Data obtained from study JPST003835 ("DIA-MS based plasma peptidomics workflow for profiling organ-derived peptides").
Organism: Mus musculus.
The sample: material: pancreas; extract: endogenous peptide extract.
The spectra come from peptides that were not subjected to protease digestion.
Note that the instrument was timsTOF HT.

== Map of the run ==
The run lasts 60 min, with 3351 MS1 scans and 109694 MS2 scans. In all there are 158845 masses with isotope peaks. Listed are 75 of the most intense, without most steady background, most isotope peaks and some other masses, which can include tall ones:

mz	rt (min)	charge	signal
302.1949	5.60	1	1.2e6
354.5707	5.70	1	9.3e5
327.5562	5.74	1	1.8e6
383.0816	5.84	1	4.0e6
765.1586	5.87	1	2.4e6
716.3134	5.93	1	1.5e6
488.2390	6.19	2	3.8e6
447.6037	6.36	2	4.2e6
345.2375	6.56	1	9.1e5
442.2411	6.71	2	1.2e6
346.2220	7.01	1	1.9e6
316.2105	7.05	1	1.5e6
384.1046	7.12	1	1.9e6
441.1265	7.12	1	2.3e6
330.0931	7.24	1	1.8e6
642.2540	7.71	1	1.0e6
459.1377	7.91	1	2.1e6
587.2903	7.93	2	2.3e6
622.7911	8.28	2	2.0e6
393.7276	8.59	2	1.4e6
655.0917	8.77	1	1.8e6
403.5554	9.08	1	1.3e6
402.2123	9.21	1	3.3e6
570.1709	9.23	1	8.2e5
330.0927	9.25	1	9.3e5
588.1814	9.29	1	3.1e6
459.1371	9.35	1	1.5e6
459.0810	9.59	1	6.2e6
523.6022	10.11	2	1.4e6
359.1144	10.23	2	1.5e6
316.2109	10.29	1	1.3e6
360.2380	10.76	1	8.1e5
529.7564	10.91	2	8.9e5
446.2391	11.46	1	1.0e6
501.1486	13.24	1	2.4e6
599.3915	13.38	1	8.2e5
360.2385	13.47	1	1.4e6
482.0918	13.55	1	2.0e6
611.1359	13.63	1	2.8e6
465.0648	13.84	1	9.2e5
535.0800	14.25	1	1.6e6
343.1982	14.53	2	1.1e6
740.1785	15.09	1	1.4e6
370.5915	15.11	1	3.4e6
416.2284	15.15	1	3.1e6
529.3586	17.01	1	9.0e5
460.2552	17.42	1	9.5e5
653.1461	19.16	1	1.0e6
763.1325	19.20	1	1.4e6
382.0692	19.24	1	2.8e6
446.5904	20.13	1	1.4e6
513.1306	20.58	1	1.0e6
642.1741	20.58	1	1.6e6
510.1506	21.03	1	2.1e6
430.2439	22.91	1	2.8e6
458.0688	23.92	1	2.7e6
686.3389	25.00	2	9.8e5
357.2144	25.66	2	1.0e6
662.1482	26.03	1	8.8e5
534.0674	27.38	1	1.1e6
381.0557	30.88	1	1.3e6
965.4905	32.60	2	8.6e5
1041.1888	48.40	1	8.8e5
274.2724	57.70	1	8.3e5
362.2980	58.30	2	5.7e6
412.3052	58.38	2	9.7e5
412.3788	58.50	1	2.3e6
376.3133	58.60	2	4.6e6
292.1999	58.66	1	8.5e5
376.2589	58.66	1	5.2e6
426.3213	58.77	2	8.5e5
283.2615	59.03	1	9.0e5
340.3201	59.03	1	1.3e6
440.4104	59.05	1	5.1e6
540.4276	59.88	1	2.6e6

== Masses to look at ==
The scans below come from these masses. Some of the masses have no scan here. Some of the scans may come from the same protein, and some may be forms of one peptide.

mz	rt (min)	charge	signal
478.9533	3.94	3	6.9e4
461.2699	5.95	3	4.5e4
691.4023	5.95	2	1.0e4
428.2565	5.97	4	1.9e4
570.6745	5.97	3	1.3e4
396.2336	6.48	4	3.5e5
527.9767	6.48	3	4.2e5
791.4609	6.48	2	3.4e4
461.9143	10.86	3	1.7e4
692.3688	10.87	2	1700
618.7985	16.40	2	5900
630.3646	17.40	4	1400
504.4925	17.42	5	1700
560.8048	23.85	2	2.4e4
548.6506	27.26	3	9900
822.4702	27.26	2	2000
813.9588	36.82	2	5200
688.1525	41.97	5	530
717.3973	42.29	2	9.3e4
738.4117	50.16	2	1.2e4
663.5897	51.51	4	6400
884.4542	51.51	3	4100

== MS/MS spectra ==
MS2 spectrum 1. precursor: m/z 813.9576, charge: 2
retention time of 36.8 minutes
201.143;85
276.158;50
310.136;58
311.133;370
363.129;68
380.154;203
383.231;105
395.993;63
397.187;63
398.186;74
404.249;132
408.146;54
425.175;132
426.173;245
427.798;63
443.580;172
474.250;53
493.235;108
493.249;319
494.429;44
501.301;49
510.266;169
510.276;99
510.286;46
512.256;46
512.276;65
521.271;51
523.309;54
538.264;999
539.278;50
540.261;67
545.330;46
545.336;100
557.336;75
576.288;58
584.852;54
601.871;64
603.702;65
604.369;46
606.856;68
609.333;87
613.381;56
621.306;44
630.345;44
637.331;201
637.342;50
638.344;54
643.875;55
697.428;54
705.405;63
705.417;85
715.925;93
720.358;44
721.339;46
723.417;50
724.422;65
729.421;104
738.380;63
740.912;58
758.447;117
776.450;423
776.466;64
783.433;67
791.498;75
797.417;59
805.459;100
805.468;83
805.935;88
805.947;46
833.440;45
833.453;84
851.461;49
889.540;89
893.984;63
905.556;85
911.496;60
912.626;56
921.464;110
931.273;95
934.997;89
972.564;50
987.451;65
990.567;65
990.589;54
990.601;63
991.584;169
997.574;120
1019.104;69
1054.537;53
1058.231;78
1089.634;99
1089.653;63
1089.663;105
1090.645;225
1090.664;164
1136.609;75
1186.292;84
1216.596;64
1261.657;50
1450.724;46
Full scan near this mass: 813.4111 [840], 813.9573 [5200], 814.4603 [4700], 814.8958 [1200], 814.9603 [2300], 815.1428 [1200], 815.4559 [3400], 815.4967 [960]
Best hit: [-17.0265]-QAQNIVTLATSIKEK (confident, 99%)
Fragment ions: y2+ (276.158); b3+ (311.133); y3+ (404.249); b4-NH3+ (408.146); b4+ (425.175); a5+ (510.266); b5+ (538.264); y10++ (545.330); y11++ (601.871); y5+ (604.369); a6+ (609.333); b6+ (637.331); y6+ (705.417); b7-H2O+ (720.358); b7-NH3+ (721.339); b7+ (738.380); b14++ (740.912); y14++ (758.447); y7+ (776.450); p-NH3++ (805.459); b8-H2O+ (833.453); b8+ (851.461); y8+ (889.540); y9-H2O+ (972.564); y9+ (990.589); y10+ (1089.653)

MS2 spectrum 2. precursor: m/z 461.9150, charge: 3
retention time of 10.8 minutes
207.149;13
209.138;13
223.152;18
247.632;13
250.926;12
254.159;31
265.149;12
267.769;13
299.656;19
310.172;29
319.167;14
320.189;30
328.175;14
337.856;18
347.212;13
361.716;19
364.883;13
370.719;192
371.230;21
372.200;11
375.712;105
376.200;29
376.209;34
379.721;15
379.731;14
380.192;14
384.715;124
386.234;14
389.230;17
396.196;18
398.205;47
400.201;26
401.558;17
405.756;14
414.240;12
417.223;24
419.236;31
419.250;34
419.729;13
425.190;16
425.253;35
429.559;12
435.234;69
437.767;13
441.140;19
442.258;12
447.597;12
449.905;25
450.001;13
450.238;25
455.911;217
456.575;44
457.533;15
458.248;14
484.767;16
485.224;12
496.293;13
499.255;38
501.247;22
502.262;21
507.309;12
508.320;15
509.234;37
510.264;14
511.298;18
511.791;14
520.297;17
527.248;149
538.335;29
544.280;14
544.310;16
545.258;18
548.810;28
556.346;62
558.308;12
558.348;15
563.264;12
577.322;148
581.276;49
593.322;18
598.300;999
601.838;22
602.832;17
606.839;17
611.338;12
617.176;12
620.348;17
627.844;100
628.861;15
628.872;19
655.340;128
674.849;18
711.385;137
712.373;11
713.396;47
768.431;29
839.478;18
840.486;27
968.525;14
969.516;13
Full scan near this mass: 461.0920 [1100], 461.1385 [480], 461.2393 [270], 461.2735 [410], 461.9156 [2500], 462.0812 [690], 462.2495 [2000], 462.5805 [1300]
Best hit: ETGKEKLPRYY (confident, 99%)
Fragment ions: y4++ (299.656); b6-H2O++ (328.175); int. EKL (371.230); b7-H2O++ (384.715); b4-H2O+ (398.205); int. PRY (417.223); p-H2O+++ (455.911); y7++ (484.767); y3+ (501.247); b9-H2O++ (511.298); b9-NH3++ (511.791); b9++ (520.297); b5-H2O+ (527.248); b5+ (545.258); y8++ (548.810); y9++ (577.322); y4-NH3+ (581.276); b10-NH3++ (593.322); y4+ (598.300); b10++ (601.838); y10++ (627.844); b6-H2O+ (655.340); y5+ (711.385); b7-H2O+ (768.431); y6+ (839.478); y7+ (968.525)

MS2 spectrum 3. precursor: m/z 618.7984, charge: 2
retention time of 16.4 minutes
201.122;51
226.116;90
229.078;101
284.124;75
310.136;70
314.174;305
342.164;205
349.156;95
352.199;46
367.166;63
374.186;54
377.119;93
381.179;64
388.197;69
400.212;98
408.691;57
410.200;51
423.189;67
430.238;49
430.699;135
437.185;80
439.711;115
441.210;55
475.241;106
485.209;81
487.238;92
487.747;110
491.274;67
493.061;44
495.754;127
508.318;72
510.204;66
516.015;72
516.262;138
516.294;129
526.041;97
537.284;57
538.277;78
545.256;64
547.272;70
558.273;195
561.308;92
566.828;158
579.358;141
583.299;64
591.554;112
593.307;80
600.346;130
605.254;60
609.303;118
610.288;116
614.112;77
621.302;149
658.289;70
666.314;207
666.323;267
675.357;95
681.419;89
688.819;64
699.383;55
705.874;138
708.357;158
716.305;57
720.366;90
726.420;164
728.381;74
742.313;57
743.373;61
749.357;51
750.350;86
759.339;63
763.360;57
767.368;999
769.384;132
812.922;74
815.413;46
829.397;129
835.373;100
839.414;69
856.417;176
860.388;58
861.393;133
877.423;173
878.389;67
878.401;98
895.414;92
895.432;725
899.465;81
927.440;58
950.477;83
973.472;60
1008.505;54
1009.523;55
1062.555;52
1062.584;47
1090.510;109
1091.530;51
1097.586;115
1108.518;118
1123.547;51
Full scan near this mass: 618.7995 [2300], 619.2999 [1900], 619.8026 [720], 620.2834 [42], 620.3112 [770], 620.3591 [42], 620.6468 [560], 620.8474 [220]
Best hit: [+42.0106]-ADIQTERAYQ (confident, 99%)
Fragment ions: b2+ (229.078); y2+ (310.136); a3+ (314.174); b3+ (342.164); y3+ (381.179); y7-NH3++ (439.711); y8-H2O++ (495.754); y4+ (537.284); p-NH3++ (610.288); y5+ (666.323); y6-H2O+ (749.357); y6-NH3+ (750.350); y6+ (767.368); b7+ (856.417); y7-H2O+ (877.423); y7-NH3+ (878.401); y7+ (895.432); b8+ (927.440); y8+ (1008.505); b9+ (1090.510); y9+ (1123.547)

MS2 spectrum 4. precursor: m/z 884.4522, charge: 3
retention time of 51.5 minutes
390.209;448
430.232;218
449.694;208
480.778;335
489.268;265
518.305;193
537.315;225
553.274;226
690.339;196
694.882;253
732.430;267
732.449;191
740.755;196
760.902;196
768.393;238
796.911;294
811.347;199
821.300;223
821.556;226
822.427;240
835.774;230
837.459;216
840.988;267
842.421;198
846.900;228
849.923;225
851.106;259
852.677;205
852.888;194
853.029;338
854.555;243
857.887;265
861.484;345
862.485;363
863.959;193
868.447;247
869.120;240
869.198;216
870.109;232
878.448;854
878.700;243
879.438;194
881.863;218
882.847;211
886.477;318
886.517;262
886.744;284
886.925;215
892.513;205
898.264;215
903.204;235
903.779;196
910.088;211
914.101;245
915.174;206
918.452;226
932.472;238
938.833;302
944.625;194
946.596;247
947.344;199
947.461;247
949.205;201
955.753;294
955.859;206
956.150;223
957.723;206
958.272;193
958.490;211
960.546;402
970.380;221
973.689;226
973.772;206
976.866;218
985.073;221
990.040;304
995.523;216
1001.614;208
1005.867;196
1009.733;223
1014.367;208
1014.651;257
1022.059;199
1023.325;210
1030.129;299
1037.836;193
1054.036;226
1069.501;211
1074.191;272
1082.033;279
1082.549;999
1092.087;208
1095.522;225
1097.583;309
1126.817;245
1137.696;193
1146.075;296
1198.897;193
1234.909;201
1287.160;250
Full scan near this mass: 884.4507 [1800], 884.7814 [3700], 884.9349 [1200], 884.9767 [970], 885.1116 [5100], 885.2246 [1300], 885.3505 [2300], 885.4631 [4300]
Best hit: TSATKGTGLDEAMEWLVETLKSRQ (probable, 90%)
Fragment ions: y3+ (390.209); y8++ (480.778); b5+ (489.268); y4+ (518.305); y9++ (537.315); y11++ (694.882); y6+ (732.430); y7+ (861.484); y7+ isotope (862.485); p-H2O+++ (878.448); b17-H2O++ (886.925); b10+ (932.472); y8+ (960.546); y19++ (1082.033); y20++ (1146.075)

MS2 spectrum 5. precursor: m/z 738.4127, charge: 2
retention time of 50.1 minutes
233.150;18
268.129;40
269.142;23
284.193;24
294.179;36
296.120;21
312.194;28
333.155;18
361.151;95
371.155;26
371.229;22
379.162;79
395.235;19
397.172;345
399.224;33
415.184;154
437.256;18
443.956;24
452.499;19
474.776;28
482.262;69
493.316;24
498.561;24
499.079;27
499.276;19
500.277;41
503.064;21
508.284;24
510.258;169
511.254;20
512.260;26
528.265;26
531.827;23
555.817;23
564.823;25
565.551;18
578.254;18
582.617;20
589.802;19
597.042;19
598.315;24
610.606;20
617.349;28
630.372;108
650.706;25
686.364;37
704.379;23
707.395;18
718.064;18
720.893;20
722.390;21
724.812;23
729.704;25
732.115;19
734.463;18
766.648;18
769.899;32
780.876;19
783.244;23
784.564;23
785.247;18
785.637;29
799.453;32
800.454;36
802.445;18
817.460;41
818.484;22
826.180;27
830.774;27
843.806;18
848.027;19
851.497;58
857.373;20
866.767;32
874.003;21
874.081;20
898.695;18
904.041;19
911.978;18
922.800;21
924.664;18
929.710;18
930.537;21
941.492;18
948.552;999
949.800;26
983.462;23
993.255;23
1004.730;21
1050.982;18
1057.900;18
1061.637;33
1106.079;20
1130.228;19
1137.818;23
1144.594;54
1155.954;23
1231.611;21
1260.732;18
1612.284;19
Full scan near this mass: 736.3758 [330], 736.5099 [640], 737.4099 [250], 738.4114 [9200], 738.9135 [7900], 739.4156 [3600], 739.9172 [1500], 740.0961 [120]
Best hit: [+42.0106]-SSPTIPSRLYSLL (confident, 99%)
Fragment ions: b3-H2O+ (296.120); b4-H2O+ (397.172); int. SPTI (399.224); b4+ (415.184); y8++ (474.776); b9-H2O++ (482.262); b5-H2O+ (510.258); b5+ (528.265); y11++ (630.372); y7+ (851.497); y8-H2O+ (930.537); y8+ (948.552); y9+ (1061.637); b10+ (1144.594); b11+ (1231.611)

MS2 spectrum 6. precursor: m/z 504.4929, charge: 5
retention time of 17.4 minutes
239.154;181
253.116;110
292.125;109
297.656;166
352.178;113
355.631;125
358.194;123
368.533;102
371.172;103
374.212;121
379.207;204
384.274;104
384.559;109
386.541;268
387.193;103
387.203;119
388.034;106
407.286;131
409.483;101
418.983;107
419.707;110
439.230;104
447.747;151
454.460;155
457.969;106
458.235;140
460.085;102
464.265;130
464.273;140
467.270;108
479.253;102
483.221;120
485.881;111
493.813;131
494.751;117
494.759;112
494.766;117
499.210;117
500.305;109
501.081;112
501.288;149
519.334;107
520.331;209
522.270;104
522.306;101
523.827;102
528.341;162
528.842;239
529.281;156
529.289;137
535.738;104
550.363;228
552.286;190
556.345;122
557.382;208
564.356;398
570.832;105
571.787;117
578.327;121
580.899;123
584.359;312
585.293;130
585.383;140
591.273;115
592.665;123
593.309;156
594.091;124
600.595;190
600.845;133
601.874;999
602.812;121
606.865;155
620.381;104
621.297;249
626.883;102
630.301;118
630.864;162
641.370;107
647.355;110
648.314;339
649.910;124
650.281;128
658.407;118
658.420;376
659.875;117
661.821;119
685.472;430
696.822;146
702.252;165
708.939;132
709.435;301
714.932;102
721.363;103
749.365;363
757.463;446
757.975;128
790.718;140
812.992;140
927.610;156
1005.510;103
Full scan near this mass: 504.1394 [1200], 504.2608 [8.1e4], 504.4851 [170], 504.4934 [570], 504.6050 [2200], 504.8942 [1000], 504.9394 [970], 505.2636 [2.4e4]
Best hit: TERAYQKQPTIFQNKKRVLLG (confident, 99%)
Fragment ions: int. KRV (384.274); b3+ (387.203); y7++ (407.286); b7++ (439.230); b4+ (458.235); b8-NH3++ (494.751); p-NH3^5 (501.081); y9++ (528.341); y5+ (557.382); b10-H2O++ (593.309); y10++ (601.874); b5+ (621.297); y11-NH3++ (649.910); y11++ (658.420); y6+ (685.472); y12++ (708.939); a6+ (721.363); b6+ (749.365); y13++ (757.463); y14-NH3++ (812.992); y8+ (927.610); b8+ (1005.510)

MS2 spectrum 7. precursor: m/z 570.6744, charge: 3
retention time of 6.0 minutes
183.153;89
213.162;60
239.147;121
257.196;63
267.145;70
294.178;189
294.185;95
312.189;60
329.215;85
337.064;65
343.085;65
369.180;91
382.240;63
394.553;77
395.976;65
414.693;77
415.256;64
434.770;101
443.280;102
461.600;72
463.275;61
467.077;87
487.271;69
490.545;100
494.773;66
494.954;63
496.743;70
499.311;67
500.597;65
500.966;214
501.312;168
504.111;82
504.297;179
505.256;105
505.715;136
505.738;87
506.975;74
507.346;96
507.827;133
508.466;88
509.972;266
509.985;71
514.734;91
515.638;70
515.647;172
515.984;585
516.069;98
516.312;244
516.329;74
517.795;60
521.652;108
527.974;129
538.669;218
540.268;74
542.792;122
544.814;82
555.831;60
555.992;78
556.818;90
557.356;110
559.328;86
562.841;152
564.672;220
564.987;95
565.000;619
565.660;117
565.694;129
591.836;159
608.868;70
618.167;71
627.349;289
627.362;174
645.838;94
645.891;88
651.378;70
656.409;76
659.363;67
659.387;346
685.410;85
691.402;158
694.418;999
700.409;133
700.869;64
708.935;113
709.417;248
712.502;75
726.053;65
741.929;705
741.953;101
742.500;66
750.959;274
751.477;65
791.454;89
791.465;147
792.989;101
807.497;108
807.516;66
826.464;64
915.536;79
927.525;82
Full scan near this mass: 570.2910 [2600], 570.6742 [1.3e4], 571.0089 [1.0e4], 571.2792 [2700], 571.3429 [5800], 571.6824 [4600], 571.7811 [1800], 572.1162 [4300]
Best hit: KVTKAAGTKKQFQKF (confident, 99%)
Fragment ions: y2+ (294.178); b3-NH3+ (312.189); b3+ (329.215); b9-NH3++ (434.770); b9++ (443.280); y13+++ (494.954); y14+++ (527.974); b11-NH3++ (562.841); p-H2O+++ (564.672); p-NH3+++ (565.000); y10++ (591.836); y11++ (627.349); b7+ (656.409); y12++ (691.402); b13-NH3++ (700.409); y13++ (741.929); y14++ (791.454)

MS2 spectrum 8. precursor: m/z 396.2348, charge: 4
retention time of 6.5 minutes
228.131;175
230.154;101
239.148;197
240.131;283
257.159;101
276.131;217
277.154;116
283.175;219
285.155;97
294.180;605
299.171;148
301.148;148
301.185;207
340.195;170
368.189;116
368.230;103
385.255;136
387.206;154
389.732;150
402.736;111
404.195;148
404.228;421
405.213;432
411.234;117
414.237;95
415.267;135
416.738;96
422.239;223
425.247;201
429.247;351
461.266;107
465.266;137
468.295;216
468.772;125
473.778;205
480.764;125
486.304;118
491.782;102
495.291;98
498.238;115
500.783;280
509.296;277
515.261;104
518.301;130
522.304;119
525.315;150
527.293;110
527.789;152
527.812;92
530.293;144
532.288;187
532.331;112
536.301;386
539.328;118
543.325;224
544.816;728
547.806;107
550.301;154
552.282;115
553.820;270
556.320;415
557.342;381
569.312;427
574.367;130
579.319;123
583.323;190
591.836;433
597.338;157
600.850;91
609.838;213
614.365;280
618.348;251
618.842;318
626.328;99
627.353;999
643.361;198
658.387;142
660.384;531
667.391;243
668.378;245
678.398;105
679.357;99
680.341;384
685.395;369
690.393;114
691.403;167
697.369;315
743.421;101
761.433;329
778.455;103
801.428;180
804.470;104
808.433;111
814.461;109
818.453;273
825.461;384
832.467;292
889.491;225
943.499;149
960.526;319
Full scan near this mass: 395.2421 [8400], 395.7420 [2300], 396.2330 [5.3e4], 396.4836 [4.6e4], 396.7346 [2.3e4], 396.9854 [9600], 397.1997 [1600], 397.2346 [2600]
Compared with scan 7, this peptide measures about 128.09 Da lighter. Recurring here: scan 7's y2+, y10++, y11++ and y12++.
Best hit: VTKAAGTKKQFQKF (confident, 99%)
Fragment ions: y2-NH3+ (277.154); int. TKA-H2O (283.175); y4++ (285.155); y2+ (294.180); int. AAGT (301.148); int. TKA (301.185); int. KKQ (385.255); int. QFQ (404.195); y3-H2O+ (404.228); y3-NH3+ (405.213); int. GTKK (415.267); y3+ (422.239); y12+++ (461.266); y7-NH3++ (468.772); int. TKKQ (486.304); y8++ (527.812); int. KQFQ (532.288); y9-NH3++ (547.806); y4-NH3+ (552.282); y9++ (556.320); y4+ (569.312); y10-NH3++ (583.323); y10++ (591.836); y11-H2O++ (618.348); y11-NH3++ (618.842); y11++ (627.353); y5-NH3+ (680.341); y12++ (691.403); y5+ (697.369); y6-NH3+ (808.433); y6+ (825.461)

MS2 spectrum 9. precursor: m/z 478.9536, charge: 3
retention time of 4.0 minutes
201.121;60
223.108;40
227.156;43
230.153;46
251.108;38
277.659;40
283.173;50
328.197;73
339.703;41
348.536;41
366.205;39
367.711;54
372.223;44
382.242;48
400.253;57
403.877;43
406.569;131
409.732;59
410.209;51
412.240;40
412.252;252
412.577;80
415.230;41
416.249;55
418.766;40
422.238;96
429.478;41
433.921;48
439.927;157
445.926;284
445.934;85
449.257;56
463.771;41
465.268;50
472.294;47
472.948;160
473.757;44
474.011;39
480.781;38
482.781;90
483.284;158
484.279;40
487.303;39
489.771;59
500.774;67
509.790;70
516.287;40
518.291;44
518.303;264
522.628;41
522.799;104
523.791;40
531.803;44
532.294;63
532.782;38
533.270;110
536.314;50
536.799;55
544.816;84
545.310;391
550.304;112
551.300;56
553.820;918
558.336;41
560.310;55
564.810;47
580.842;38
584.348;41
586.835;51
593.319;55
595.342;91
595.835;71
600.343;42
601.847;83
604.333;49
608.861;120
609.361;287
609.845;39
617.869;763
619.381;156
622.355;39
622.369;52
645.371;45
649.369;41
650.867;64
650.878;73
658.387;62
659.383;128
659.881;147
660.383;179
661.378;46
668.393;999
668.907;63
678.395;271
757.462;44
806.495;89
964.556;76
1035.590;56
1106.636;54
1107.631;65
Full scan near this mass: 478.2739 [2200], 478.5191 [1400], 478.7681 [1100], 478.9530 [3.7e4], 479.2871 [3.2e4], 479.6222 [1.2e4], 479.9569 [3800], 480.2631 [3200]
Against scan 8, this peptide measures about 147.07 Da lighter. Shifted by that mass, divided by the ion's charge: that scan's y4+ to 422.238 (y3+ here), y5+ to 550.304 (y4+ here), y6+ to 678.395 (y5+ here), y9++ to 482.781 (y8++ here), y10++ to 518.303 (y9++ here).
Best hit: VTKAAGTKKQFQK (confident, 99%)
Fragment ions: b2+ (201.121); int. KAAG (328.197); y5++ (339.703); int. TKAA (372.223); b4-H2O+ (382.242); b4+ (400.253); y3+ (422.238); y12+++ (445.934); p-H2O+++ (472.948); y8++ (482.781); y9-NH3++ (509.790); y9++ (518.303); y4-NH3+ (533.270); y10-H2O++ (544.816); y10-NH3++ (545.310); y4+ (550.304); y10++ (553.820); b11++ (580.842); y11-H2O++ (608.861); y11-NH3++ (609.361); y11++ (617.869); y12-H2O++ (659.383); y12-NH3++ (659.881); y12-NH3++ isotope (660.383); y5-NH3+ (661.378); y12++ (668.393); y5+ (678.395); b8+ (757.462); y6+ (806.495); y8+ (964.556); y9+ (1035.590); y10+ (1106.636); y10+ isotope (1107.631)

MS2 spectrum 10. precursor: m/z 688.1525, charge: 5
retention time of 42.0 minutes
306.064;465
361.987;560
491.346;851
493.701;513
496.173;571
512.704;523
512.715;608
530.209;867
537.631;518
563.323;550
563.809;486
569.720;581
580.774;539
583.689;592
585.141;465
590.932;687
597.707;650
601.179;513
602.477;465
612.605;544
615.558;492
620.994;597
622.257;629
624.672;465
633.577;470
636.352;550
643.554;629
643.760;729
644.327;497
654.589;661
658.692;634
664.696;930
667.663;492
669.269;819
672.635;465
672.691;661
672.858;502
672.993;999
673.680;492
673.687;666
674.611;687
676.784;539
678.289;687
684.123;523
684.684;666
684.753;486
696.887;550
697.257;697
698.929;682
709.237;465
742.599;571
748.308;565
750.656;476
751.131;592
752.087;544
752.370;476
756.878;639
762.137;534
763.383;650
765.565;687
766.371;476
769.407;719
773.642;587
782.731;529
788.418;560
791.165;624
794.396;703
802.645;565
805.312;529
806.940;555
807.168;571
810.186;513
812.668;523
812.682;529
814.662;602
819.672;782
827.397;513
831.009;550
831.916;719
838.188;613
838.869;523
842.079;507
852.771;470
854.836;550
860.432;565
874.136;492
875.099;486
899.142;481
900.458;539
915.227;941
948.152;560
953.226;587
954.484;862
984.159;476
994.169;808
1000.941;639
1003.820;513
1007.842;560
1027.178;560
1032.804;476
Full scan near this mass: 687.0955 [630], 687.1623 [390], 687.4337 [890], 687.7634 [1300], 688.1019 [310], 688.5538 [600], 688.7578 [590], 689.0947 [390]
Best hit: no confident match

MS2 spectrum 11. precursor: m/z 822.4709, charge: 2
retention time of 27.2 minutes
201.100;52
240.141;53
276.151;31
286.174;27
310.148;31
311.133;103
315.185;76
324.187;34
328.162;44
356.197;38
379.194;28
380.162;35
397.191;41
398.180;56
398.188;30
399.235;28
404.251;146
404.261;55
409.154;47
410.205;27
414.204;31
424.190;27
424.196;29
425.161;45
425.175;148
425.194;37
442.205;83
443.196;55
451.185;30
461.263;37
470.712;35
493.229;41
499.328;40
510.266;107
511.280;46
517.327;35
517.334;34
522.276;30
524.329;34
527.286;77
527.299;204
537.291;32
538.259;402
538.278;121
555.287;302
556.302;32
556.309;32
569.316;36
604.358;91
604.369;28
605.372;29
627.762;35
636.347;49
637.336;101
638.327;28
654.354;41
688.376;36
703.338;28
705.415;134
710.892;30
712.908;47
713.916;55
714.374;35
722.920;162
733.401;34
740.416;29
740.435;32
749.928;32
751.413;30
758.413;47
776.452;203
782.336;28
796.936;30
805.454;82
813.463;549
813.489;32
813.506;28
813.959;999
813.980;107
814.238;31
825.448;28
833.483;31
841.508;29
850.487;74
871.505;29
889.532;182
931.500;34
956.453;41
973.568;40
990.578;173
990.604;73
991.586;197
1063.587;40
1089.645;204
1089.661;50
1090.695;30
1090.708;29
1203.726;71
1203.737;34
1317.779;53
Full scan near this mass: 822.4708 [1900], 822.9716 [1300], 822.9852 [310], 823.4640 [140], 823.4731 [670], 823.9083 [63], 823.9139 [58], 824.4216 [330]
Compared with scan 1, this peptide measures about 17.03 Da heavier. The peaks in common include that scan's y2+, y3+, y5+, y6+, y7+, y8+, y9+ and y10+. Shifted by that mass: scan 1's b3+ to 328.162, b4+ to 442.205, b5+ to 555.287, b6+ to 654.354.
Best hit: QAQNIVTLATSIKEK (confident, 99%)
Fragment ions: y2+ (276.151); int. TLA (286.174); b3-H2O+ (310.148); b3-NH3+ (311.133); b3+ (328.162); y3+ (404.251); b4-H2O+ (424.196); b4-NH3+ (425.175); b4+ (442.205); y4-H2O+ (499.328); y4+ (517.334); b5-NH3+ (538.259); b5+ (555.287); y5+ (604.369); b6-H2O+ (636.347); b6-NH3+ (637.336); b6+ (654.354); y6-NH3+ (688.376); y6+ (705.415); y13-H2O++ (713.916); y13++ (722.920); b14-H2O++ (740.416); y14-NH3++ (749.928); y7+ (776.452); p-H2O++ (813.463); p-NH3++ (813.959); b8-H2O+ (850.487); y8+ (889.532); y9-NH3+ (973.568); y9+ (990.578); y9+ isotope (991.586); y10+ (1089.645)

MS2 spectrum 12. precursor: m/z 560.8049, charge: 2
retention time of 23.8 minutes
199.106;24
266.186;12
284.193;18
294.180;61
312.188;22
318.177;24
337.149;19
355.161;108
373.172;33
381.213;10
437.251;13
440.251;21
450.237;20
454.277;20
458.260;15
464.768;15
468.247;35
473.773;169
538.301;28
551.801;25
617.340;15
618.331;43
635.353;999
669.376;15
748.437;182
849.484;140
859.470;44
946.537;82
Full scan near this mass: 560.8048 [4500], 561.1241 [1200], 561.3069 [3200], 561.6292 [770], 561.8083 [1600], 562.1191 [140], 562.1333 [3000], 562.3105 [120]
Best hit: SSPTIPSRLY (confident, 99%)
Fragment ions: int. PT (199.106); y5++ (318.177); b4-H2O+ (355.161); b4+ (373.172); int. IPSR (454.277); y8-H2O++ (464.768); b5-H2O+ (468.247); y8++ (473.773); y4+ (538.301); p-H2O++ (551.801); y5-H2O+ (617.340); y5-NH3+ (618.331); y5+ (635.353); y6+ (748.437); y7+ (849.484); y8+ (946.537)

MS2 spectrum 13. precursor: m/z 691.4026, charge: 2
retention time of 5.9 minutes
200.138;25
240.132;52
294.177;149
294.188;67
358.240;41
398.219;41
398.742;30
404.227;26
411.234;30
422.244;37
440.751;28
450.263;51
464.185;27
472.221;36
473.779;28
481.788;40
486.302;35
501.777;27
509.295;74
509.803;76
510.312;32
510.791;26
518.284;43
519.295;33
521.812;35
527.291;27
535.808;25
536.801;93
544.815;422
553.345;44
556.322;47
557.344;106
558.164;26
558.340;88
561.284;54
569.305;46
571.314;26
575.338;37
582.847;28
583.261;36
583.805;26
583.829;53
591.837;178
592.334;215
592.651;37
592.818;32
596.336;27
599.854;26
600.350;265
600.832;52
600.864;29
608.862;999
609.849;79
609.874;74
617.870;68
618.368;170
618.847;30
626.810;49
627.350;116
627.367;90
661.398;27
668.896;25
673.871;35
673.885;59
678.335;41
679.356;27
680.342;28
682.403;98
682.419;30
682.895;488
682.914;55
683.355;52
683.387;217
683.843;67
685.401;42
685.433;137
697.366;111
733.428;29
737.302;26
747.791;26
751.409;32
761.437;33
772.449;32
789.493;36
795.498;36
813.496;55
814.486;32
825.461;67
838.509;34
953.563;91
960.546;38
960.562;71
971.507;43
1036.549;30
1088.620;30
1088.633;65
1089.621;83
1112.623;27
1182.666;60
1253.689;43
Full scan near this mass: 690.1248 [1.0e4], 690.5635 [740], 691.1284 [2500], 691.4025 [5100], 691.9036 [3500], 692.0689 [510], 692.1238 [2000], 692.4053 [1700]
Relative to scan 8, this peptide measures about 200.12 Da lighter. The peaks in common include that scan's y2+, y3+, y4+, y5+, y6+, y9++, y10++ and y11++.
Best hit: KAAGTKKQFQKF (confident, 99%)
Fragment ions: b2+ (200.138); y2+ (294.177); b8-NH3++ (398.742); y3-H2O+ (404.227); b5-H2O+ (411.234); y3+ (422.244); int. TKKQ (486.302); y8-NH3++ (519.295); b10-H2O++ (535.808); b10++ (544.815); y9++ (556.322); b6+ (557.344); y4+ (569.305); y10++ (591.837); y10++ isotope (592.334); b11-H2O++ (599.854); b11-NH3++ (600.350); b11++ (608.862); y11-NH3++ (618.847); y11++ (627.350); y5-NH3+ (680.342); p-H2O++ (682.403); p-NH3++ (682.895); b7+ (685.433); y5+ (697.366); b8-H2O+ (795.498); b8+ (813.496); y6+ (825.461); y7+ (953.563); b9+ (960.562); b10+ (1088.620); y10+ (1182.666); y11+ (1253.689)

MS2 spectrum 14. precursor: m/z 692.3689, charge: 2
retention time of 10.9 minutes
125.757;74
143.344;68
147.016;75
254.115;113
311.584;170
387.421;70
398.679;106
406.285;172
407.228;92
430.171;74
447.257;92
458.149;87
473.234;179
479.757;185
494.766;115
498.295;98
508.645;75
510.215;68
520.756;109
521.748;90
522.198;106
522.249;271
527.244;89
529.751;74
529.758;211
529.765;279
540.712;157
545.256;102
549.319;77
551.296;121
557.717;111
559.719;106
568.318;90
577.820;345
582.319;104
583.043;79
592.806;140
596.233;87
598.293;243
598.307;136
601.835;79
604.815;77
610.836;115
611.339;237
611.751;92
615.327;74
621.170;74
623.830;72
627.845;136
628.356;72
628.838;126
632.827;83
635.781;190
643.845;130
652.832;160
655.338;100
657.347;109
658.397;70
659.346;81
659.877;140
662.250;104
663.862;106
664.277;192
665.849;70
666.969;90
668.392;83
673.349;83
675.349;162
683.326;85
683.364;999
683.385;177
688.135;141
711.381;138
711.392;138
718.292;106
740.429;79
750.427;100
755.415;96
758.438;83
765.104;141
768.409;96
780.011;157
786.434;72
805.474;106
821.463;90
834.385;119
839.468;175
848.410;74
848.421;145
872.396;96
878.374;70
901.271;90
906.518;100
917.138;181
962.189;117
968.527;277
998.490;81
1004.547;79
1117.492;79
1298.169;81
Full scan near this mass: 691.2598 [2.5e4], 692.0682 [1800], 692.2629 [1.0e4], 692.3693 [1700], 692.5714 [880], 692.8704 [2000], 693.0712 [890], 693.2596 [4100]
Same neutral mass as scan 2, at another charge and at about the same time. Shared peaks include that scan's b5+, b10++, y4+, y5+, y6+, y7+ and y10++.
Best hit: ETGKEKLPRYY (confident, 99%)
Fragment ions: b5-H2O+ (527.244); b5+ (545.256); y9-H2O++ (568.318); y4+ (598.293); b10++ (601.835); y10++ (627.845); b6-H2O+ (655.338); b6+ (673.349); p-H2O++ (683.364); y5+ (711.381); a7+ (758.438); b7+ (786.434); y6+ (839.468); y7+ (968.527)

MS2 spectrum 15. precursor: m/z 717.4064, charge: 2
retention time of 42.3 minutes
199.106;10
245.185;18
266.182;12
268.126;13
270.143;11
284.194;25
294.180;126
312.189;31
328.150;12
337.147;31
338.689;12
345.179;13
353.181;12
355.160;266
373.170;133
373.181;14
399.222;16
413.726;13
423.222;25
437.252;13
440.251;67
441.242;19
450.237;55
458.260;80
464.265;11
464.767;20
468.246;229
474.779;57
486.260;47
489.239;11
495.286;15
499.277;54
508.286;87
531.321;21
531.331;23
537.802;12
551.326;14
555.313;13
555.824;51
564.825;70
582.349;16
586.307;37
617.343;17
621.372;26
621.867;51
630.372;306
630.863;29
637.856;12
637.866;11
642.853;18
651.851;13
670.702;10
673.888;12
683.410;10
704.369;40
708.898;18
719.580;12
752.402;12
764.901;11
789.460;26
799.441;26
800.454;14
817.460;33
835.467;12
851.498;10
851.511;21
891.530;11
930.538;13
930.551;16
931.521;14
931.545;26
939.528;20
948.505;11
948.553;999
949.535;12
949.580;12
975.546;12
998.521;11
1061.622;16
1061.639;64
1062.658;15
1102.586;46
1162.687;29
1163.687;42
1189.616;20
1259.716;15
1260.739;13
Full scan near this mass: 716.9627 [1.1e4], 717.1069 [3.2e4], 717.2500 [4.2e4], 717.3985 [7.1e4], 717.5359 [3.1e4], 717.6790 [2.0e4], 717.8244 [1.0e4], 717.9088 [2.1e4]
Relative to scan 5, this peptide measures about 42.01 Da lighter. Shared peaks include scan 5's y7+, y8+, y8++, y9+ and y11++. Moved by the same mass: scan 5's b4+ to 373.170, b5+ to 486.260, b10+ to 1102.586, b11+ to 1189.616.
Best hit: SSPTIPSRLYSLL (confident, 99%)
Fragment ions: int. PT (199.106); y2+ (245.185); int. PTI-H2O (294.180); int. PTI (312.189); a4+ (345.179); b4-H2O+ (355.160); b4+ (373.170); int. SPTI (399.222); b8++ (413.726); a5+ (458.260); b5-H2O+ (468.246); y8++ (474.779); b5+ (486.260); y4+ (495.286); y9++ (531.321); b11-H2O++ (586.307); int. PSRLY (617.343); y11-H2O++ (621.372); y11-NH3++ (621.867); y11++ (630.372); b12-H2O++ (642.853); b12++ (651.851); y12++ (673.888); int. PSRLYS (704.369); p-NH3++ (708.898); y7+ (851.498); y8-H2O+ (930.538); y8-NH3+ (931.521); b9+ (939.528); y8+ (948.553); y9+ (1061.639); b10+ (1102.586); y10+ (1162.687); b11+ (1189.616); y11+ (1259.716)

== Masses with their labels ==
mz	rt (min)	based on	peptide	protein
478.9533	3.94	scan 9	VTKAAGTKKQFQK	Rps11
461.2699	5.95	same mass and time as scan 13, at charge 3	KAAGTKKQFQKF	Rps11
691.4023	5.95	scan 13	KAAGTKKQFQKF	Rps11
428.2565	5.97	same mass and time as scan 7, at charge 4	KVTKAAGTKKQFQKF	Rps11
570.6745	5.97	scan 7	KVTKAAGTKKQFQKF	Rps11
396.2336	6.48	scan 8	VTKAAGTKKQFQKF	Rps11
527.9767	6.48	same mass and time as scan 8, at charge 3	VTKAAGTKKQFQKF	Rps11
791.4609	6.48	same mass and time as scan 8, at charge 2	VTKAAGTKKQFQKF	Rps11
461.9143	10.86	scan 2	ETGKEKLPRYY	Rps11
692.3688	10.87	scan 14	ETGKEKLPRYY	Rps11
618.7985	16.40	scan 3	[+42.0106]-ADIQTERAYQ	Rps11
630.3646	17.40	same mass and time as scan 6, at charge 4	TERAYQKQPTIFQNKKRVLLG	Rps11
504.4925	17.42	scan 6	TERAYQKQPTIFQNKKRVLLG	Rps11
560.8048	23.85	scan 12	SSPTIPSRLY	Uqcr10
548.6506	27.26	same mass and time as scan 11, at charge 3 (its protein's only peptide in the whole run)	QAQNIVTLATSIKEK	Clybl (rests on one peptide)
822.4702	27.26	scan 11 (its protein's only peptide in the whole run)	QAQNIVTLATSIKEK	Clybl (rests on one peptide)
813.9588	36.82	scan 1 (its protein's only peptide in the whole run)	[-17.0265]-QAQNIVTLATSIKEK	Clybl (rests on one peptide)
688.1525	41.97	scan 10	not assigned	-
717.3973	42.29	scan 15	SSPTIPSRLYSLL	Uqcr10
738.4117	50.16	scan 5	[+42.0106]-SSPTIPSRLYSLL	Uqcr10
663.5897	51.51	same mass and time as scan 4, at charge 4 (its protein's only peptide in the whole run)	TSATKGTGLDEAMEWLVETLKSRQ	Arl1 (rests on one peptide)
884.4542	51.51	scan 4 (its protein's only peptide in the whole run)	TSATKGTGLDEAMEWLVETLKSRQ	Arl1 (rests on one peptide)

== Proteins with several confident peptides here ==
- Scans 2, 3, 6, 7, 8, 9, 13 and 14: 7 peptides of Small ribosomal subunit protein uS17 (Rps11, P62281). These scans cover residues 2-37 and 144-158 of its 158 residues.
- Scans 5, 12 and 15: 2 peptides of Cytochrome b-c1 complex subunit 9 (Uqcr10, Q8R1I1). These scans cover residues 2-14 of its 64 residues.